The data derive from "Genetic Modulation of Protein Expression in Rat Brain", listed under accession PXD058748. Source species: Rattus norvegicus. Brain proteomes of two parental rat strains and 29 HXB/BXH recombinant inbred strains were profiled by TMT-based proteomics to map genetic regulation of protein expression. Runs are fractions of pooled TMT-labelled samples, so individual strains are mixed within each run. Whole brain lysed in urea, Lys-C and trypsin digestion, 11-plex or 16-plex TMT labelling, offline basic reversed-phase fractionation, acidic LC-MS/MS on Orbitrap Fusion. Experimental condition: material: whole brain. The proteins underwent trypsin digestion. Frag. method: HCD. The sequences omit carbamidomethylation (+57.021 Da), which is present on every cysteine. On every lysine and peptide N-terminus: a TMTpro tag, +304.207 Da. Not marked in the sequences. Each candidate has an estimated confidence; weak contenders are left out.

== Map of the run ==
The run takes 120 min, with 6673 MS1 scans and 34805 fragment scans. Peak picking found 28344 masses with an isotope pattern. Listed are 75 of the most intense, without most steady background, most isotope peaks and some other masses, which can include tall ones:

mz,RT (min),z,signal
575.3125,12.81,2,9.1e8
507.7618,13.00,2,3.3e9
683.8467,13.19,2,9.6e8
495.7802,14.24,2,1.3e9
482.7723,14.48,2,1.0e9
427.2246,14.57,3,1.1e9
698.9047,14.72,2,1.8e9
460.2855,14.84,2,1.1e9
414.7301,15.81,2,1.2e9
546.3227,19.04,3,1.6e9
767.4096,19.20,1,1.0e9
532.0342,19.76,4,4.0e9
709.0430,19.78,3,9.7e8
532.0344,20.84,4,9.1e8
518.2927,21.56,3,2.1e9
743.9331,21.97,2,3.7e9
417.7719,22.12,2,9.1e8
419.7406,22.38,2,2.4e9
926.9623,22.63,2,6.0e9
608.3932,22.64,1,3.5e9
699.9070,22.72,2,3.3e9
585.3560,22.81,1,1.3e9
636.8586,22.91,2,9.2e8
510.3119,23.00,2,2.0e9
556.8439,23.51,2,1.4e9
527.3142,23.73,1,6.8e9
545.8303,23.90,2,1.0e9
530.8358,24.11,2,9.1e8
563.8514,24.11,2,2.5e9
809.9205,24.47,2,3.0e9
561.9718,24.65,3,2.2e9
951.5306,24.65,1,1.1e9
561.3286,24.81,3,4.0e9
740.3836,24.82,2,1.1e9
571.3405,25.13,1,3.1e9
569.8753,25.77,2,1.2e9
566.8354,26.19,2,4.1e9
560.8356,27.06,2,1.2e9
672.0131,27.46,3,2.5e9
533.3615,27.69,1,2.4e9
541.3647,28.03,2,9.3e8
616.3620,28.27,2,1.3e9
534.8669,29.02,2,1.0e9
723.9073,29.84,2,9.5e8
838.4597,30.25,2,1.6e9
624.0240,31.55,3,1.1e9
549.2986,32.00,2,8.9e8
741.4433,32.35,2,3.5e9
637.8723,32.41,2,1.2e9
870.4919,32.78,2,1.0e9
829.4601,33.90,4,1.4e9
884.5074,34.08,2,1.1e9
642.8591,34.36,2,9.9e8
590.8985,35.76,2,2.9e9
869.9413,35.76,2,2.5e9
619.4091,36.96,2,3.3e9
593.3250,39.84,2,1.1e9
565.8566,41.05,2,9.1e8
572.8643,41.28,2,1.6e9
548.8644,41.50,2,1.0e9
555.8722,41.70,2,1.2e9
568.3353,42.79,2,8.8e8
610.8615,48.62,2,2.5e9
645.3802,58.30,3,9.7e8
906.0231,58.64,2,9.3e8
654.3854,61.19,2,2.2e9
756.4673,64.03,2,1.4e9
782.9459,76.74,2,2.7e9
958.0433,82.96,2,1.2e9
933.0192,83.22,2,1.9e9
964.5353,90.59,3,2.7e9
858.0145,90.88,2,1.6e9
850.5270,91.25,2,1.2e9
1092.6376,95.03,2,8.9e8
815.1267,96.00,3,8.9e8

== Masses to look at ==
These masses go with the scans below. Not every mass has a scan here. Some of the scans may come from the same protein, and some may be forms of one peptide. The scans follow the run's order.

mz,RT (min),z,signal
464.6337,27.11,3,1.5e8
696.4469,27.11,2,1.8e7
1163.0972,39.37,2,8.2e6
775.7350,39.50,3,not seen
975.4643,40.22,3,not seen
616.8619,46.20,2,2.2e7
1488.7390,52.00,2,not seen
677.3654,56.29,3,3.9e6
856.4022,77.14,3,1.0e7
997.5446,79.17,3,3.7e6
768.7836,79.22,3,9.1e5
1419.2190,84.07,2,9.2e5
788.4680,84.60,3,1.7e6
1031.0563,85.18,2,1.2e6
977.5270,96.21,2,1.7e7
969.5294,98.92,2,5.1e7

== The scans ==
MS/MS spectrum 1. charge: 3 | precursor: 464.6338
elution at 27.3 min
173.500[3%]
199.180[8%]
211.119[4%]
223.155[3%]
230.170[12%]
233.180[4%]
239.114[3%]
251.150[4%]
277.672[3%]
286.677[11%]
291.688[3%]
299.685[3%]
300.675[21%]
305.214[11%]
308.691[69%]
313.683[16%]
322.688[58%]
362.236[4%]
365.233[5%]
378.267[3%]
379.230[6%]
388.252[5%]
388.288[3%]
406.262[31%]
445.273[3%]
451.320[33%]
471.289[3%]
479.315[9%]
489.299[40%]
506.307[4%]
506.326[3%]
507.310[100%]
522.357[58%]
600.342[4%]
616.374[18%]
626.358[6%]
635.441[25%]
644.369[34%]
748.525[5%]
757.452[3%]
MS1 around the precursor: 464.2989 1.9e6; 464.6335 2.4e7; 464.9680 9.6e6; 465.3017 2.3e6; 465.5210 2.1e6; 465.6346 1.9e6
First choice: TTHLIAK
Posterior probability: 0.85
Close rivals: TTHLLAK - 0.15
These differ only by I and L, which have the same mass.
From: 26S proteasome non-ATPase regulatory subunit 12 (Psmd12, Q5XIC6)
Fragment matches (first sequence):
  451.320 y1+
  522.357 y2+
  635.441 y3+
  748.525 y4+
  406.262 b1+
  507.310 b2+
  644.369 b3+
  322.688 b3++
  757.452 b4+
  379.230 b4++
  471.289 b6++
  489.299 b2-H2O+
  626.358 b3-H2O+
  313.683 b3-H2O++
  378.267 a1+
  479.315 a2+
  616.374 a3+
  211.119 internal TH-CO
  223.155 internal HL-CO
  239.114 internal TH
  251.150 internal HL
  305.214 cleaved tag

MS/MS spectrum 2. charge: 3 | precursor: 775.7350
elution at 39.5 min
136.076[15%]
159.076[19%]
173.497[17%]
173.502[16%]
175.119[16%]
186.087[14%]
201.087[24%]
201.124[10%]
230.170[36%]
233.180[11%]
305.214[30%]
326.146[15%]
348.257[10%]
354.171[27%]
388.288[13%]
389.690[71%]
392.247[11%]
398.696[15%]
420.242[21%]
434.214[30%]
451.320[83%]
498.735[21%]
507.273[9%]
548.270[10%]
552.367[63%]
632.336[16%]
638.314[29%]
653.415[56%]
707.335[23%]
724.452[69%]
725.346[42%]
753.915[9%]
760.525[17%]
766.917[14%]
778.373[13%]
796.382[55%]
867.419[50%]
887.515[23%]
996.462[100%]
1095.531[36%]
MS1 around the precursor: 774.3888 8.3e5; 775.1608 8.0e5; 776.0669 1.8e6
First choice: DSMSAAEVGTGQYATTK
Posterior probability: 0.99
From: Erythrocyte membrane protein band 4.1-like 3 (Epb41l3, A6KF70)
Fragment matches:
  451.320 y1+
  552.367 y2+
  653.415 y3+
  724.452 y4+
  887.515 y5+
  420.242 b1+
  507.273 b2+
  638.314 b3+
  725.346 b4+
  796.382 b5+
  867.419 b6+
  996.462 b7+
  1095.531 b8+
  707.335 b4-H2O+
  778.373 b5-H2O+
  392.247 a1+
  159.076 internal SA
  186.087 internal GQ
  201.087 internal AE
  136.076 immonium Y
  305.214 cleaved tag

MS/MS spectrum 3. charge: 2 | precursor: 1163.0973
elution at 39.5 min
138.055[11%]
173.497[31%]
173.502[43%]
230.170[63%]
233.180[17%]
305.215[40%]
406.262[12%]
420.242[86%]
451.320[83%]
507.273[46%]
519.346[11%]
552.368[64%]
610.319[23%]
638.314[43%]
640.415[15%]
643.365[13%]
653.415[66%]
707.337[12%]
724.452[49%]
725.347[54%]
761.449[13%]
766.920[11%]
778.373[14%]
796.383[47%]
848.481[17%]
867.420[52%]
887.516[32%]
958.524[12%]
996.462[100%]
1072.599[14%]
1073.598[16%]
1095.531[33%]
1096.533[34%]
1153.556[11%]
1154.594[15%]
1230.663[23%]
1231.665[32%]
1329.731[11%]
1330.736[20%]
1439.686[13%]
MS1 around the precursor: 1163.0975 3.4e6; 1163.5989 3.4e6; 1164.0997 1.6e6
The same neutral mass as scan 2, in a different charge state and at about the same time. The peaks in common include that scan's b6+, b7+, b8+, y1+, y2+, y3+, y4+ and y5+.
First choice: DSMSAAEVGTGQYATTK
Posterior probability: 0.99
From: Erythrocyte membrane protein band 4.1-like 3 (Epb41l3, A6KF70)
Fragment matches:
  451.320 y1+
  552.368 y2+
  653.415 y3+
  724.452 y4+
  887.516 y5+
  1072.599 y7+
  1230.663 y9+
  1329.731 y10+
  420.242 b1+
  507.273 b2+
  638.314 b3+
  725.347 b4+
  796.383 b5+
  867.420 b6+
  996.462 b7+
  1095.531 b8+
  707.337 b4-H2O+
  778.373 b5-H2O+
  610.319 a3+
  1154.594 precursor-NH3++
  305.215 cleaved tag
  1073.598 y7+ 13C
  1096.533 b8+ 13C
  1231.665 y9+ 13C

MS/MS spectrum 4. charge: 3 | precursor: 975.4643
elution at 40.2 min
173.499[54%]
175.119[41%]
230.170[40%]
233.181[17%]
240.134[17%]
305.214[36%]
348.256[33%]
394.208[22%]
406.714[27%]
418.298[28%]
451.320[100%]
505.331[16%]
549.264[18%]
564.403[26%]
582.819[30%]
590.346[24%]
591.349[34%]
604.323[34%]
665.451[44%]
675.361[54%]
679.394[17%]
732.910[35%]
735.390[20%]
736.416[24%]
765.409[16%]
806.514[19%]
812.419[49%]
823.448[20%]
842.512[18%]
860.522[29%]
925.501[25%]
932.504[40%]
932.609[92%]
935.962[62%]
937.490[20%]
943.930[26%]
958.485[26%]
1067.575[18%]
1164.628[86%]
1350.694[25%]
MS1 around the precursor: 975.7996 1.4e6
First choice: LSSSGSNCSSSSEGEPAALHAGICVR
Posterior probability: 0.99
From: ubiquitinyl hydrolase 1 (Usp24, A0A8I6A2B7)
Fragment matches:
  175.119 y1+
  604.323 y5+
  675.361 y6+
  812.419 y7+
  406.714 y7++
  925.501 y8+
  1067.575 y10+
  1164.628 y11+
  582.819 y11++
  1350.694 y13+
  418.298 b1+
  505.331 b2+
  679.394 b4+
  736.416 b5+
  823.448 b6+
  937.490 b7+
  240.134 internal PAA
  305.214 cleaved tag

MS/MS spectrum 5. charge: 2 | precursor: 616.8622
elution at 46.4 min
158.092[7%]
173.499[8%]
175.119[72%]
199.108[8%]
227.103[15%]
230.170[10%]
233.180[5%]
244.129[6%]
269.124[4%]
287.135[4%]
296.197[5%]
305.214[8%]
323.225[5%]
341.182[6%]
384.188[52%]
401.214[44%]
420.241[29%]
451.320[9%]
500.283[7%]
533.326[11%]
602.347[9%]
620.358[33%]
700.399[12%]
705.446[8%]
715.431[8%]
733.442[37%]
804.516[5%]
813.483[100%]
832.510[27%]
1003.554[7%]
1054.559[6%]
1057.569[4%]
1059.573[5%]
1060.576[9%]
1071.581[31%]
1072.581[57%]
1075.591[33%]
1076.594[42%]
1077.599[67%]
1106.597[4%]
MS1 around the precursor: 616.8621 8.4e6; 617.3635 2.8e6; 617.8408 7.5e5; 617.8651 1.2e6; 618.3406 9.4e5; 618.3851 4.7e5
First choice: DLSLVPER
Posterior probability: 0.99
From: Tubulin-specific chaperone C (Tbcc, M0R7S2)
Fragment matches:
  175.119 y1+
  401.214 y3+
  500.283 y4+
  700.399 y6+
  813.483 y7+
  420.241 b1+
  533.326 b2+
  620.358 b3+
  733.442 b4+
  832.510 b5+
  158.092 y1-NH3+
  287.135 y2-NH3+
  384.188 y3-NH3+
  602.347 b3-H2O+
  715.431 b4-H2O+
  705.446 a4+
  804.516 a5+
  199.108 internal PE-CO
  227.103 internal PE
  305.214 cleaved tag

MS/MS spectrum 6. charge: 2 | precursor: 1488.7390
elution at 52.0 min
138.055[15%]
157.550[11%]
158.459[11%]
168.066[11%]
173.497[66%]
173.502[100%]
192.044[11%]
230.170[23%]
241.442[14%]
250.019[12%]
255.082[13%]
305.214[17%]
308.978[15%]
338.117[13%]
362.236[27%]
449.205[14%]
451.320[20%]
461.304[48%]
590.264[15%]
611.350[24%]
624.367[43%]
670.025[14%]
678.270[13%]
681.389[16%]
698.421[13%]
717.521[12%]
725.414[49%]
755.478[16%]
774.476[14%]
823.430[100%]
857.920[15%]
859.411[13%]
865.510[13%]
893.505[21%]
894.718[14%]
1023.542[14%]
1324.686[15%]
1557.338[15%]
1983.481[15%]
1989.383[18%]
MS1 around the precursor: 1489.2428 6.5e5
First choice: GVYTPAPGTDSSQSSDVSLPDCK
Posterior probability: 0.90
From: RCG60999, isoform CRA_a (rCG_60999, A6JJH0)
Fragment matches:
  451.320 y1+
  611.350 y2+
  823.430 y4+
  1023.542 y6+
  362.236 b1+
  461.304 b2+
  624.367 b3+
  725.414 b4+
  893.505 b6+
  865.510 a6+
  305.214 cleaved tag

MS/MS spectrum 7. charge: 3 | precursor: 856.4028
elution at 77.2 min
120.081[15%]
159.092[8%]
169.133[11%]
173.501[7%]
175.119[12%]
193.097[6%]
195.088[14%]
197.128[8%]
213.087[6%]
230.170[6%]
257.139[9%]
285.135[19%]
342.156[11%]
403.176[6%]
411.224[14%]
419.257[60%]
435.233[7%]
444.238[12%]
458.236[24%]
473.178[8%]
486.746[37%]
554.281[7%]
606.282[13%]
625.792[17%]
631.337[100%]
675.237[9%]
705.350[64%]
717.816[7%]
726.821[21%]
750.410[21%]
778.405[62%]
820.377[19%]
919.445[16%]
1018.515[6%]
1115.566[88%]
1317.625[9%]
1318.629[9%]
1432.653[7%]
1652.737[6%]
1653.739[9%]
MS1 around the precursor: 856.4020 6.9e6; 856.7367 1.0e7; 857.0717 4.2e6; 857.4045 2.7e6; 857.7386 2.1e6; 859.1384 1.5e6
First choice: NPDFHGYDSDPVVDVWNMR
Posterior probability: 0.99
From: NADH dehydrogenase [ubiquinone] 1 beta subcomplex subunit 11, mitochondrial (Ndufb11, A6JZT7)
Fragment matches:
  175.119 y1+
  606.282 y4+
  705.350 y5+
  820.377 y6+
  919.445 y7+
  1018.515 y8+
  1115.566 y9+
  1317.625 y11+
  1432.653 y12+
  1652.737 y14+
  419.257 b1+
  631.337 b3+
  778.405 b4+
  458.236 b5++
  486.746 b6++
  625.792 b8++
  726.821 b10++
  403.176 y3-NH3+
  717.816 b10-H2O++
  750.410 a4+
  169.133 internal PV-CO
  195.088 internal HG
  197.128 internal PV
  213.087 internal PD
  257.139 internal FH-CO
  285.135 internal FH
  342.156 internal FHG
  411.224 internal DPVV
  473.178 internal HGYD
  120.081 immonium F
  159.092 immonium W
  1318.629 y11+ 13C
  1653.739 y14+ 13C

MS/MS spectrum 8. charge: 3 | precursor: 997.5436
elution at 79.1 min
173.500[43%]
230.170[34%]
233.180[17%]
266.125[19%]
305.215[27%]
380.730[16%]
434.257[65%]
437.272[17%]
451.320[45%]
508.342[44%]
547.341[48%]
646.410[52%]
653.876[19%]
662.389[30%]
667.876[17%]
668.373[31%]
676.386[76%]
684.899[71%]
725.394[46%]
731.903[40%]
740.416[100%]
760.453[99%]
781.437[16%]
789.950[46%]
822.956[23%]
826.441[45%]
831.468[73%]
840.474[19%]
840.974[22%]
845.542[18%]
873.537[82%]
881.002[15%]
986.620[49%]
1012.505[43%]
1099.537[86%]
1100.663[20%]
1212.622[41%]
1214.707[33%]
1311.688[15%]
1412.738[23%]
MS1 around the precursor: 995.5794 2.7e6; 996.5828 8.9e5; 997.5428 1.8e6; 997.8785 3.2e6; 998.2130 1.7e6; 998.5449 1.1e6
First choice: ELVNLINNHQVTVISGETGCGK
Posterior probability: 0.99
From: ATP-dependent DNA/RNA helicase DHX36 (Dhx36, D4A2Z8)
Fragment matches:
  451.320 y1+
  508.342 y2+
  668.373 y3+
  725.394 y4+
  826.441 y5+
  1012.505 y7+
  1099.537 y8+
  1212.622 y9+
  1311.688 y10+
  1412.738 y11+
  434.257 b1+
  547.341 b2+
  646.410 b3+
  760.453 b4+
  873.537 b5+
  986.620 b6+
  1100.663 b7+
  1214.707 b8+
  676.386 b9++
  740.416 b10++
  789.950 b11++
  840.474 b12++
  667.876 b9-NH3++
  731.903 b10-NH3++
  781.437 b11-NH3++
  831.468 b12-H2O++
  881.002 b13-H2O++
  845.542 a5+
  266.125 internal HQ
  305.215 cleaved tag
  840.974 b12++ 13C

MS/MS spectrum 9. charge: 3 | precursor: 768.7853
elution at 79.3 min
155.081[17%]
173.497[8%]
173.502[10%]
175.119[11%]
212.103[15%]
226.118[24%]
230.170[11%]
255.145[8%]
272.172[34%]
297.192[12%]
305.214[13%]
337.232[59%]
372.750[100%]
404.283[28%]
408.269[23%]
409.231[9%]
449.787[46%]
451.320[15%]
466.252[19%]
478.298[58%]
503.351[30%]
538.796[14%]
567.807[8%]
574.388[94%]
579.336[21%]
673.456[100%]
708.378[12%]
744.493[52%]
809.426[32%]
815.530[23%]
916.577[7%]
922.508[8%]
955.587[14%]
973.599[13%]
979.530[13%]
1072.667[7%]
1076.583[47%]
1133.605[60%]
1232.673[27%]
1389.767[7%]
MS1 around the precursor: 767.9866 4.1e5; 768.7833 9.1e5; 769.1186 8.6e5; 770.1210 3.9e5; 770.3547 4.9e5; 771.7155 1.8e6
First choice: VVAVAATGVVGPGLTELGHPR
Posterior probability: 0.99
From: AT hook, DNA binding motif, containing 1 (Ahdc1, D4A5R3)
Fragment matches:
  175.119 y1+
  272.172 y2+
  409.231 y3+
  466.252 y4+
  579.336 y5+
  708.378 y6+
  809.426 y7+
  922.508 y8+
  979.530 y9+
  1076.583 y10+
  538.796 y10++
  1133.605 y11+
  1232.673 y12+
  404.283 b1+
  503.351 b2+
  574.388 b3+
  673.456 b4+
  744.493 b5+
  815.530 b6+
  916.577 b7+
  973.599 b8+
  1072.667 b9+
  255.145 y2-NH3+
  955.587 b8-H2O+
  155.081 internal GP
  212.103 internal GPG
  305.214 cleaved tag

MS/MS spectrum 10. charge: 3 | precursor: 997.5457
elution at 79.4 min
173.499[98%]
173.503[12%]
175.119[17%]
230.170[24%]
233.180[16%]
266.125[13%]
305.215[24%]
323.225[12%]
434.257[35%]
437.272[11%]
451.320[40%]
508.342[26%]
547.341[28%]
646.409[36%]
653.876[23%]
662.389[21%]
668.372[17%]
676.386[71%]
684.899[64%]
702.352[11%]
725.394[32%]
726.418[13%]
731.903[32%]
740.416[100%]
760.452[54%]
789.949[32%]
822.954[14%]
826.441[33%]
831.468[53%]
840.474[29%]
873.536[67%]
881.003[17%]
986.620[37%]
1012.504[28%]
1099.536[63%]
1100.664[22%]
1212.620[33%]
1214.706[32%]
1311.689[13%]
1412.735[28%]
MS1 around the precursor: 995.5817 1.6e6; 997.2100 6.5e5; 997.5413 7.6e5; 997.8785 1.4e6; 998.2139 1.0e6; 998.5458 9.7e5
The same precursor as scan 8 and at about the same time. Shared peaks include scan 8's y3+, y4+, y5+, y7+, y8+, y9+, y10+ and y11+.
First choice: ELVNLINNHQVTVISGETGCGK
Posterior probability: 0.99
From: ATP-dependent DNA/RNA helicase DHX36 (Dhx36, D4A2Z8)
Fragment matches:
  451.320 y1+
  508.342 y2+
  668.372 y3+
  725.394 y4+
  826.441 y5+
  1012.504 y7+
  1099.536 y8+
  1212.620 y9+
  1311.689 y10+
  1412.735 y11+
  434.257 b1+
  547.341 b2+
  646.409 b3+
  760.452 b4+
  873.536 b5+
  986.620 b6+
  1100.664 b7+
  1214.706 b8+
  676.386 b9++
  740.416 b10++
  789.949 b11++
  840.474 b12++
  731.903 b10-NH3++
  831.468 b12-H2O++
  881.003 b13-H2O++
  266.125 internal HQ
  305.215 cleaved tag

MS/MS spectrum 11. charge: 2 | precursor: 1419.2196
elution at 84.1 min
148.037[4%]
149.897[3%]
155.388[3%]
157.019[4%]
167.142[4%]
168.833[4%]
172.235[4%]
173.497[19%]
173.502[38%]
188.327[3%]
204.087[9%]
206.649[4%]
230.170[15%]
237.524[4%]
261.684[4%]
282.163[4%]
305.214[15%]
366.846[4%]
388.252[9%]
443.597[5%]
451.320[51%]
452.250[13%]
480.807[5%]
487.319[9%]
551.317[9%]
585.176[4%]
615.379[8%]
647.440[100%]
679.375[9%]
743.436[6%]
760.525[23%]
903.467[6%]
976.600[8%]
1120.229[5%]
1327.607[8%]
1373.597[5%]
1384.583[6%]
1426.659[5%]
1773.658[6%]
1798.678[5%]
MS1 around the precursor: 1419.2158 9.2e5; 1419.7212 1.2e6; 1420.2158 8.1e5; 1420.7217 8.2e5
First choice: M(ox)VQQCCTYVEEITDLPVK
Posterior probability: 0.90
From: 26S proteasome non-ATPase regulatory subunit 12 (Psmd12, Q5XIC6)
Fragment matches:
  451.320 y1+
  647.440 y3+
  760.525 y4+
  976.600 y6+
  452.250 b1+
  551.317 b2+
  679.375 b3+
  487.319 b2-CH4SO+
  615.379 b3-CH4SO+
  743.436 b4-CH4SO+
  903.467 b5-CH4SO+
  1327.607 b8-CH4SO+
  1373.597 b8-H2O+
  585.176 internal CCTY
  305.214 cleaved tag

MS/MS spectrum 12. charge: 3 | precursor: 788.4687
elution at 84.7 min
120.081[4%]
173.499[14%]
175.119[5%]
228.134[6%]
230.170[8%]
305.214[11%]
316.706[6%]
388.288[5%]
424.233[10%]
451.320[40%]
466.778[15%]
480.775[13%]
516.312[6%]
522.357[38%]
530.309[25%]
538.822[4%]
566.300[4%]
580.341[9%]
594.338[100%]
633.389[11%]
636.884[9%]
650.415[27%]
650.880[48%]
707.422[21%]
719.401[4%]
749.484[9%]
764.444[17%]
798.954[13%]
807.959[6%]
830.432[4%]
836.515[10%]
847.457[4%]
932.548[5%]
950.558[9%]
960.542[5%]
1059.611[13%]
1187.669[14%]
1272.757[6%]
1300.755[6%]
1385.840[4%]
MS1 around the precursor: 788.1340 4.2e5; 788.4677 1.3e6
First choice: REEQIVQLLNSVQAK
Posterior probability: 0.99
From: ATP-dependent DNA/RNA helicase DHX36 (Dhx36, D4A2Z8)
Fragment matches:
  451.320 y1+
  522.357 y2+
  650.415 y3+
  749.484 y4+
  836.515 y5+
  950.558 y6+
  719.401 b3+
  847.457 b4+
  424.233 b4++
  960.542 b5+
  480.775 b5++
  1059.611 b6+
  530.309 b6++
  1187.669 b7+
  594.338 b7++
  1300.755 b8+
  650.880 b8++
  707.422 b9++
  764.444 b10++
  807.959 b11++
  633.389 y3-NH3+
  932.548 y6-H2O+
  466.778 y6-H2O++
  1385.840 y10-H2O+
  830.432 b4-NH3+
  798.954 b11-H2O++
  1272.757 a8+
  228.134 internal VQ
  305.214 cleaved tag

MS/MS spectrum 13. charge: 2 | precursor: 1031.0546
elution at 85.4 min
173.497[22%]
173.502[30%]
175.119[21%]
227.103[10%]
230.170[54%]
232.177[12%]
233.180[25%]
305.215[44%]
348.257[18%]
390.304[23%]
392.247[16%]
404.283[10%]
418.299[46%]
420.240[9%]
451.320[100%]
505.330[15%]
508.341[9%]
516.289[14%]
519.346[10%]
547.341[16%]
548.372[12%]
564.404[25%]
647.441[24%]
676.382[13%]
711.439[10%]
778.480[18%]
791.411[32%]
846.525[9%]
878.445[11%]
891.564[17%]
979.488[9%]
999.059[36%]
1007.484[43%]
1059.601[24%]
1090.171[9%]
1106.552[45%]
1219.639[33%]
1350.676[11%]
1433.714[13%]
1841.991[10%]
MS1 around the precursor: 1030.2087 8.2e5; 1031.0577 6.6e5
First choice: IEEDSEVLMM(ox)IK
Posterior probability: 0.99
From: Protein CutA (Cuta, Q6MGD0)
Fragment matches:
  451.320 y1+
  564.404 y2+
  711.439 y3+
  418.299 b1+
  547.341 b2+
  676.382 b3+
  791.411 b4+
  878.445 b5+
  1007.484 b6+
  1106.552 b7+
  1219.639 b8+
  1350.676 b9+
  647.441 y3-CH4SO+
  778.480 y4-CH4SO+
  891.564 y5-CH4SO+
  1433.714 b10-CH4SO+
  390.304 a1+
  519.346 a2+
  979.488 a6+
  999.059 precursor-CH4SO++
  305.215 cleaved tag

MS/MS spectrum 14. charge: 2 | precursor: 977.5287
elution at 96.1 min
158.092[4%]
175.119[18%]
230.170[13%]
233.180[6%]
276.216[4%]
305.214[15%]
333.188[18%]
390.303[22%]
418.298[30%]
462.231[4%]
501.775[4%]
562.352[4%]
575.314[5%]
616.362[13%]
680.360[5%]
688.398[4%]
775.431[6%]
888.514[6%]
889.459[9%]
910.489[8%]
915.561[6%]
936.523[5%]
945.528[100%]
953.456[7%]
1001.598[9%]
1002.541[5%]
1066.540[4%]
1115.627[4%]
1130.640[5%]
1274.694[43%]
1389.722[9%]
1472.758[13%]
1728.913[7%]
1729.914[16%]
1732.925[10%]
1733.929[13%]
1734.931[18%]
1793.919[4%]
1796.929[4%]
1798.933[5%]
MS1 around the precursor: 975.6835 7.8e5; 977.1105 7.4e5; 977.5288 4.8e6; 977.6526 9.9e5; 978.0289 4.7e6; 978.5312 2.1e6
First choice: LM(ox)DGSEILSLLESAR
Posterior probability: 0.99
From: Erythrocyte membrane protein band 4.1-like 3 (Epb41l3, A6KF70)
Fragment matches:
  175.119 y1+
  333.188 y3+
  462.231 y4+
  575.314 y5+
  688.398 y6+
  775.431 y7+
  888.514 y8+
  1001.598 y9+
  1130.640 y10+
  1274.694 y12+
  1389.722 y13+
  418.298 b1+
  680.360 b3+
  953.456 b6+
  1066.540 b7+
  158.092 y1-NH3+
  1472.758 y14-CH4SO+
  616.362 b3-CH4SO+
  889.459 b6-CH4SO+
  1002.541 b7-CH4SO+
  1115.627 b8-CH4SO+
  390.303 a1+
  945.528 precursor-CH4SO++
  305.214 cleaved tag

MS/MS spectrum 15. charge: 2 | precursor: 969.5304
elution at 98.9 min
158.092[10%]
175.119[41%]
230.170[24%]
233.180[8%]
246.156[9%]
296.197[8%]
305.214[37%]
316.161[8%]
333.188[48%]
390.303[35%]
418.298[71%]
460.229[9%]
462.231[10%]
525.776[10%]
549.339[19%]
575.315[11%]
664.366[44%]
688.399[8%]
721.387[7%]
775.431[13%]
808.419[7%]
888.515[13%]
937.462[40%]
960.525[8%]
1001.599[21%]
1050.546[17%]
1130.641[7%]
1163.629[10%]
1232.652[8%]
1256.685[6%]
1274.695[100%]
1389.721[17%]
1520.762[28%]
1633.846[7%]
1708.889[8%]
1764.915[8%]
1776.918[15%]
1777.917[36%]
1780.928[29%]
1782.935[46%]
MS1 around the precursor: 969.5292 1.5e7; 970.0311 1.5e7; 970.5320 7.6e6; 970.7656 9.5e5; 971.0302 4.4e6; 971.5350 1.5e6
Compared with scan 14, the neutral mass is about 16.00 Da lighter. Shared peaks include scan 14's y5+, y6+, y7+, y8+, y9+, y10+, y12+ and y13+. Moved by the same mass: scan 14's b3+ to 664.366, b6+ to 937.462, b7+ to 1050.546.
First choice: LMDGSEILSLLESAR
Posterior probability: 0.99
From: Erythrocyte membrane protein band 4.1-like 3 (Epb41l3, A6KF70)
Fragment matches:
  175.119 y1+
  246.156 y2+
  333.188 y3+
  462.231 y4+
  575.315 y5+
  688.399 y6+
  775.431 y7+
  888.515 y8+
  1001.599 y9+
  1130.641 y10+
  1274.695 y12+
  1389.721 y13+
  1520.762 y14+
  418.298 b1+
  549.339 b2+
  664.366 b3+
  721.387 b4+
  808.419 b5+
  937.462 b6+
  1050.546 b7+
  1163.629 b8+
  158.092 y1-NH3+
  316.161 y3-NH3+
  1256.685 y12-H2O+
  1232.652 b9-H2O+
  390.303 a1+
  960.525 precursor-H2O++
  305.214 cleaved tag

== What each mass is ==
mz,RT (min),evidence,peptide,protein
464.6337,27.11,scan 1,TTHLIAK,Psmd12
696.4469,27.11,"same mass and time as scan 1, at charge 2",TTHLIAK,Psmd12
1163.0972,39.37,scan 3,DSMSAAEVGTGQYATTK,Epb41l3
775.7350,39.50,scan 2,DSMSAAEVGTGQYATTK,Epb41l3
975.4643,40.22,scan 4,LSSSGSNCSSSSEGEPAALHAGICVR,Usp24
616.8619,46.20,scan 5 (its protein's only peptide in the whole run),DLSLVPER,Tbcc (rests on one peptide)
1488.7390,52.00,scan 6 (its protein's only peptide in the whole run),GVYTPAPGTDSSQSSDVSLPDCK,"RCG60999, isoform CRA_a (A6JJH0) (rests on one peptide)"
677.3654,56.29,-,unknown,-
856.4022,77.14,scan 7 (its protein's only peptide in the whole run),NPDFHGYDSDPVVDVWNMR,Ndufb11 (rests on one peptide)
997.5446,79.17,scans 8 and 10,ELVNLINNHQVTVISGETGCGK,Dhx36
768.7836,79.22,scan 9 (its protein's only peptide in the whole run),VVAVAATGVVGPGLTELGHPR,Ahdc1 (rests on one peptide)
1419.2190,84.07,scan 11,M(ox)VQQCCTYVEEITDLPVK,Psmd12
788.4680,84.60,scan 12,REEQIVQLLNSVQAK,Dhx36
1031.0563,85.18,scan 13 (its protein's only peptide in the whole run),IEEDSEVLMM(ox)IK,Cuta (rests on one peptide)
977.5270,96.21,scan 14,LM(ox)DGSEILSLLESAR,Epb41l3
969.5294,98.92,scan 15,LMDGSEILSLLESAR,Epb41l3

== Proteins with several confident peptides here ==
- Scans 1 and 11: 2 peptides of 26S proteasome non-ATPase regulatory subunit 12 (Psmd12, Q5XIC6). These scans cover residues 104-121 and 442-448 of its 456 residues.
- Scans 2, 3, 14 and 15: 2 peptides of Erythrocyte membrane protein band 4.1-like 3 (Epb41l3, A6KF70). These scans cover residues 462-478 and 808-822 of its 1105 residues.
- Scans 8, 10 and 12: 2 peptides of ATP-dependent DNA/RNA helicase DHX36 (Dhx36, D4A2Z8). These scans cover residues 83-97 and 207-228 of its 1000 residues.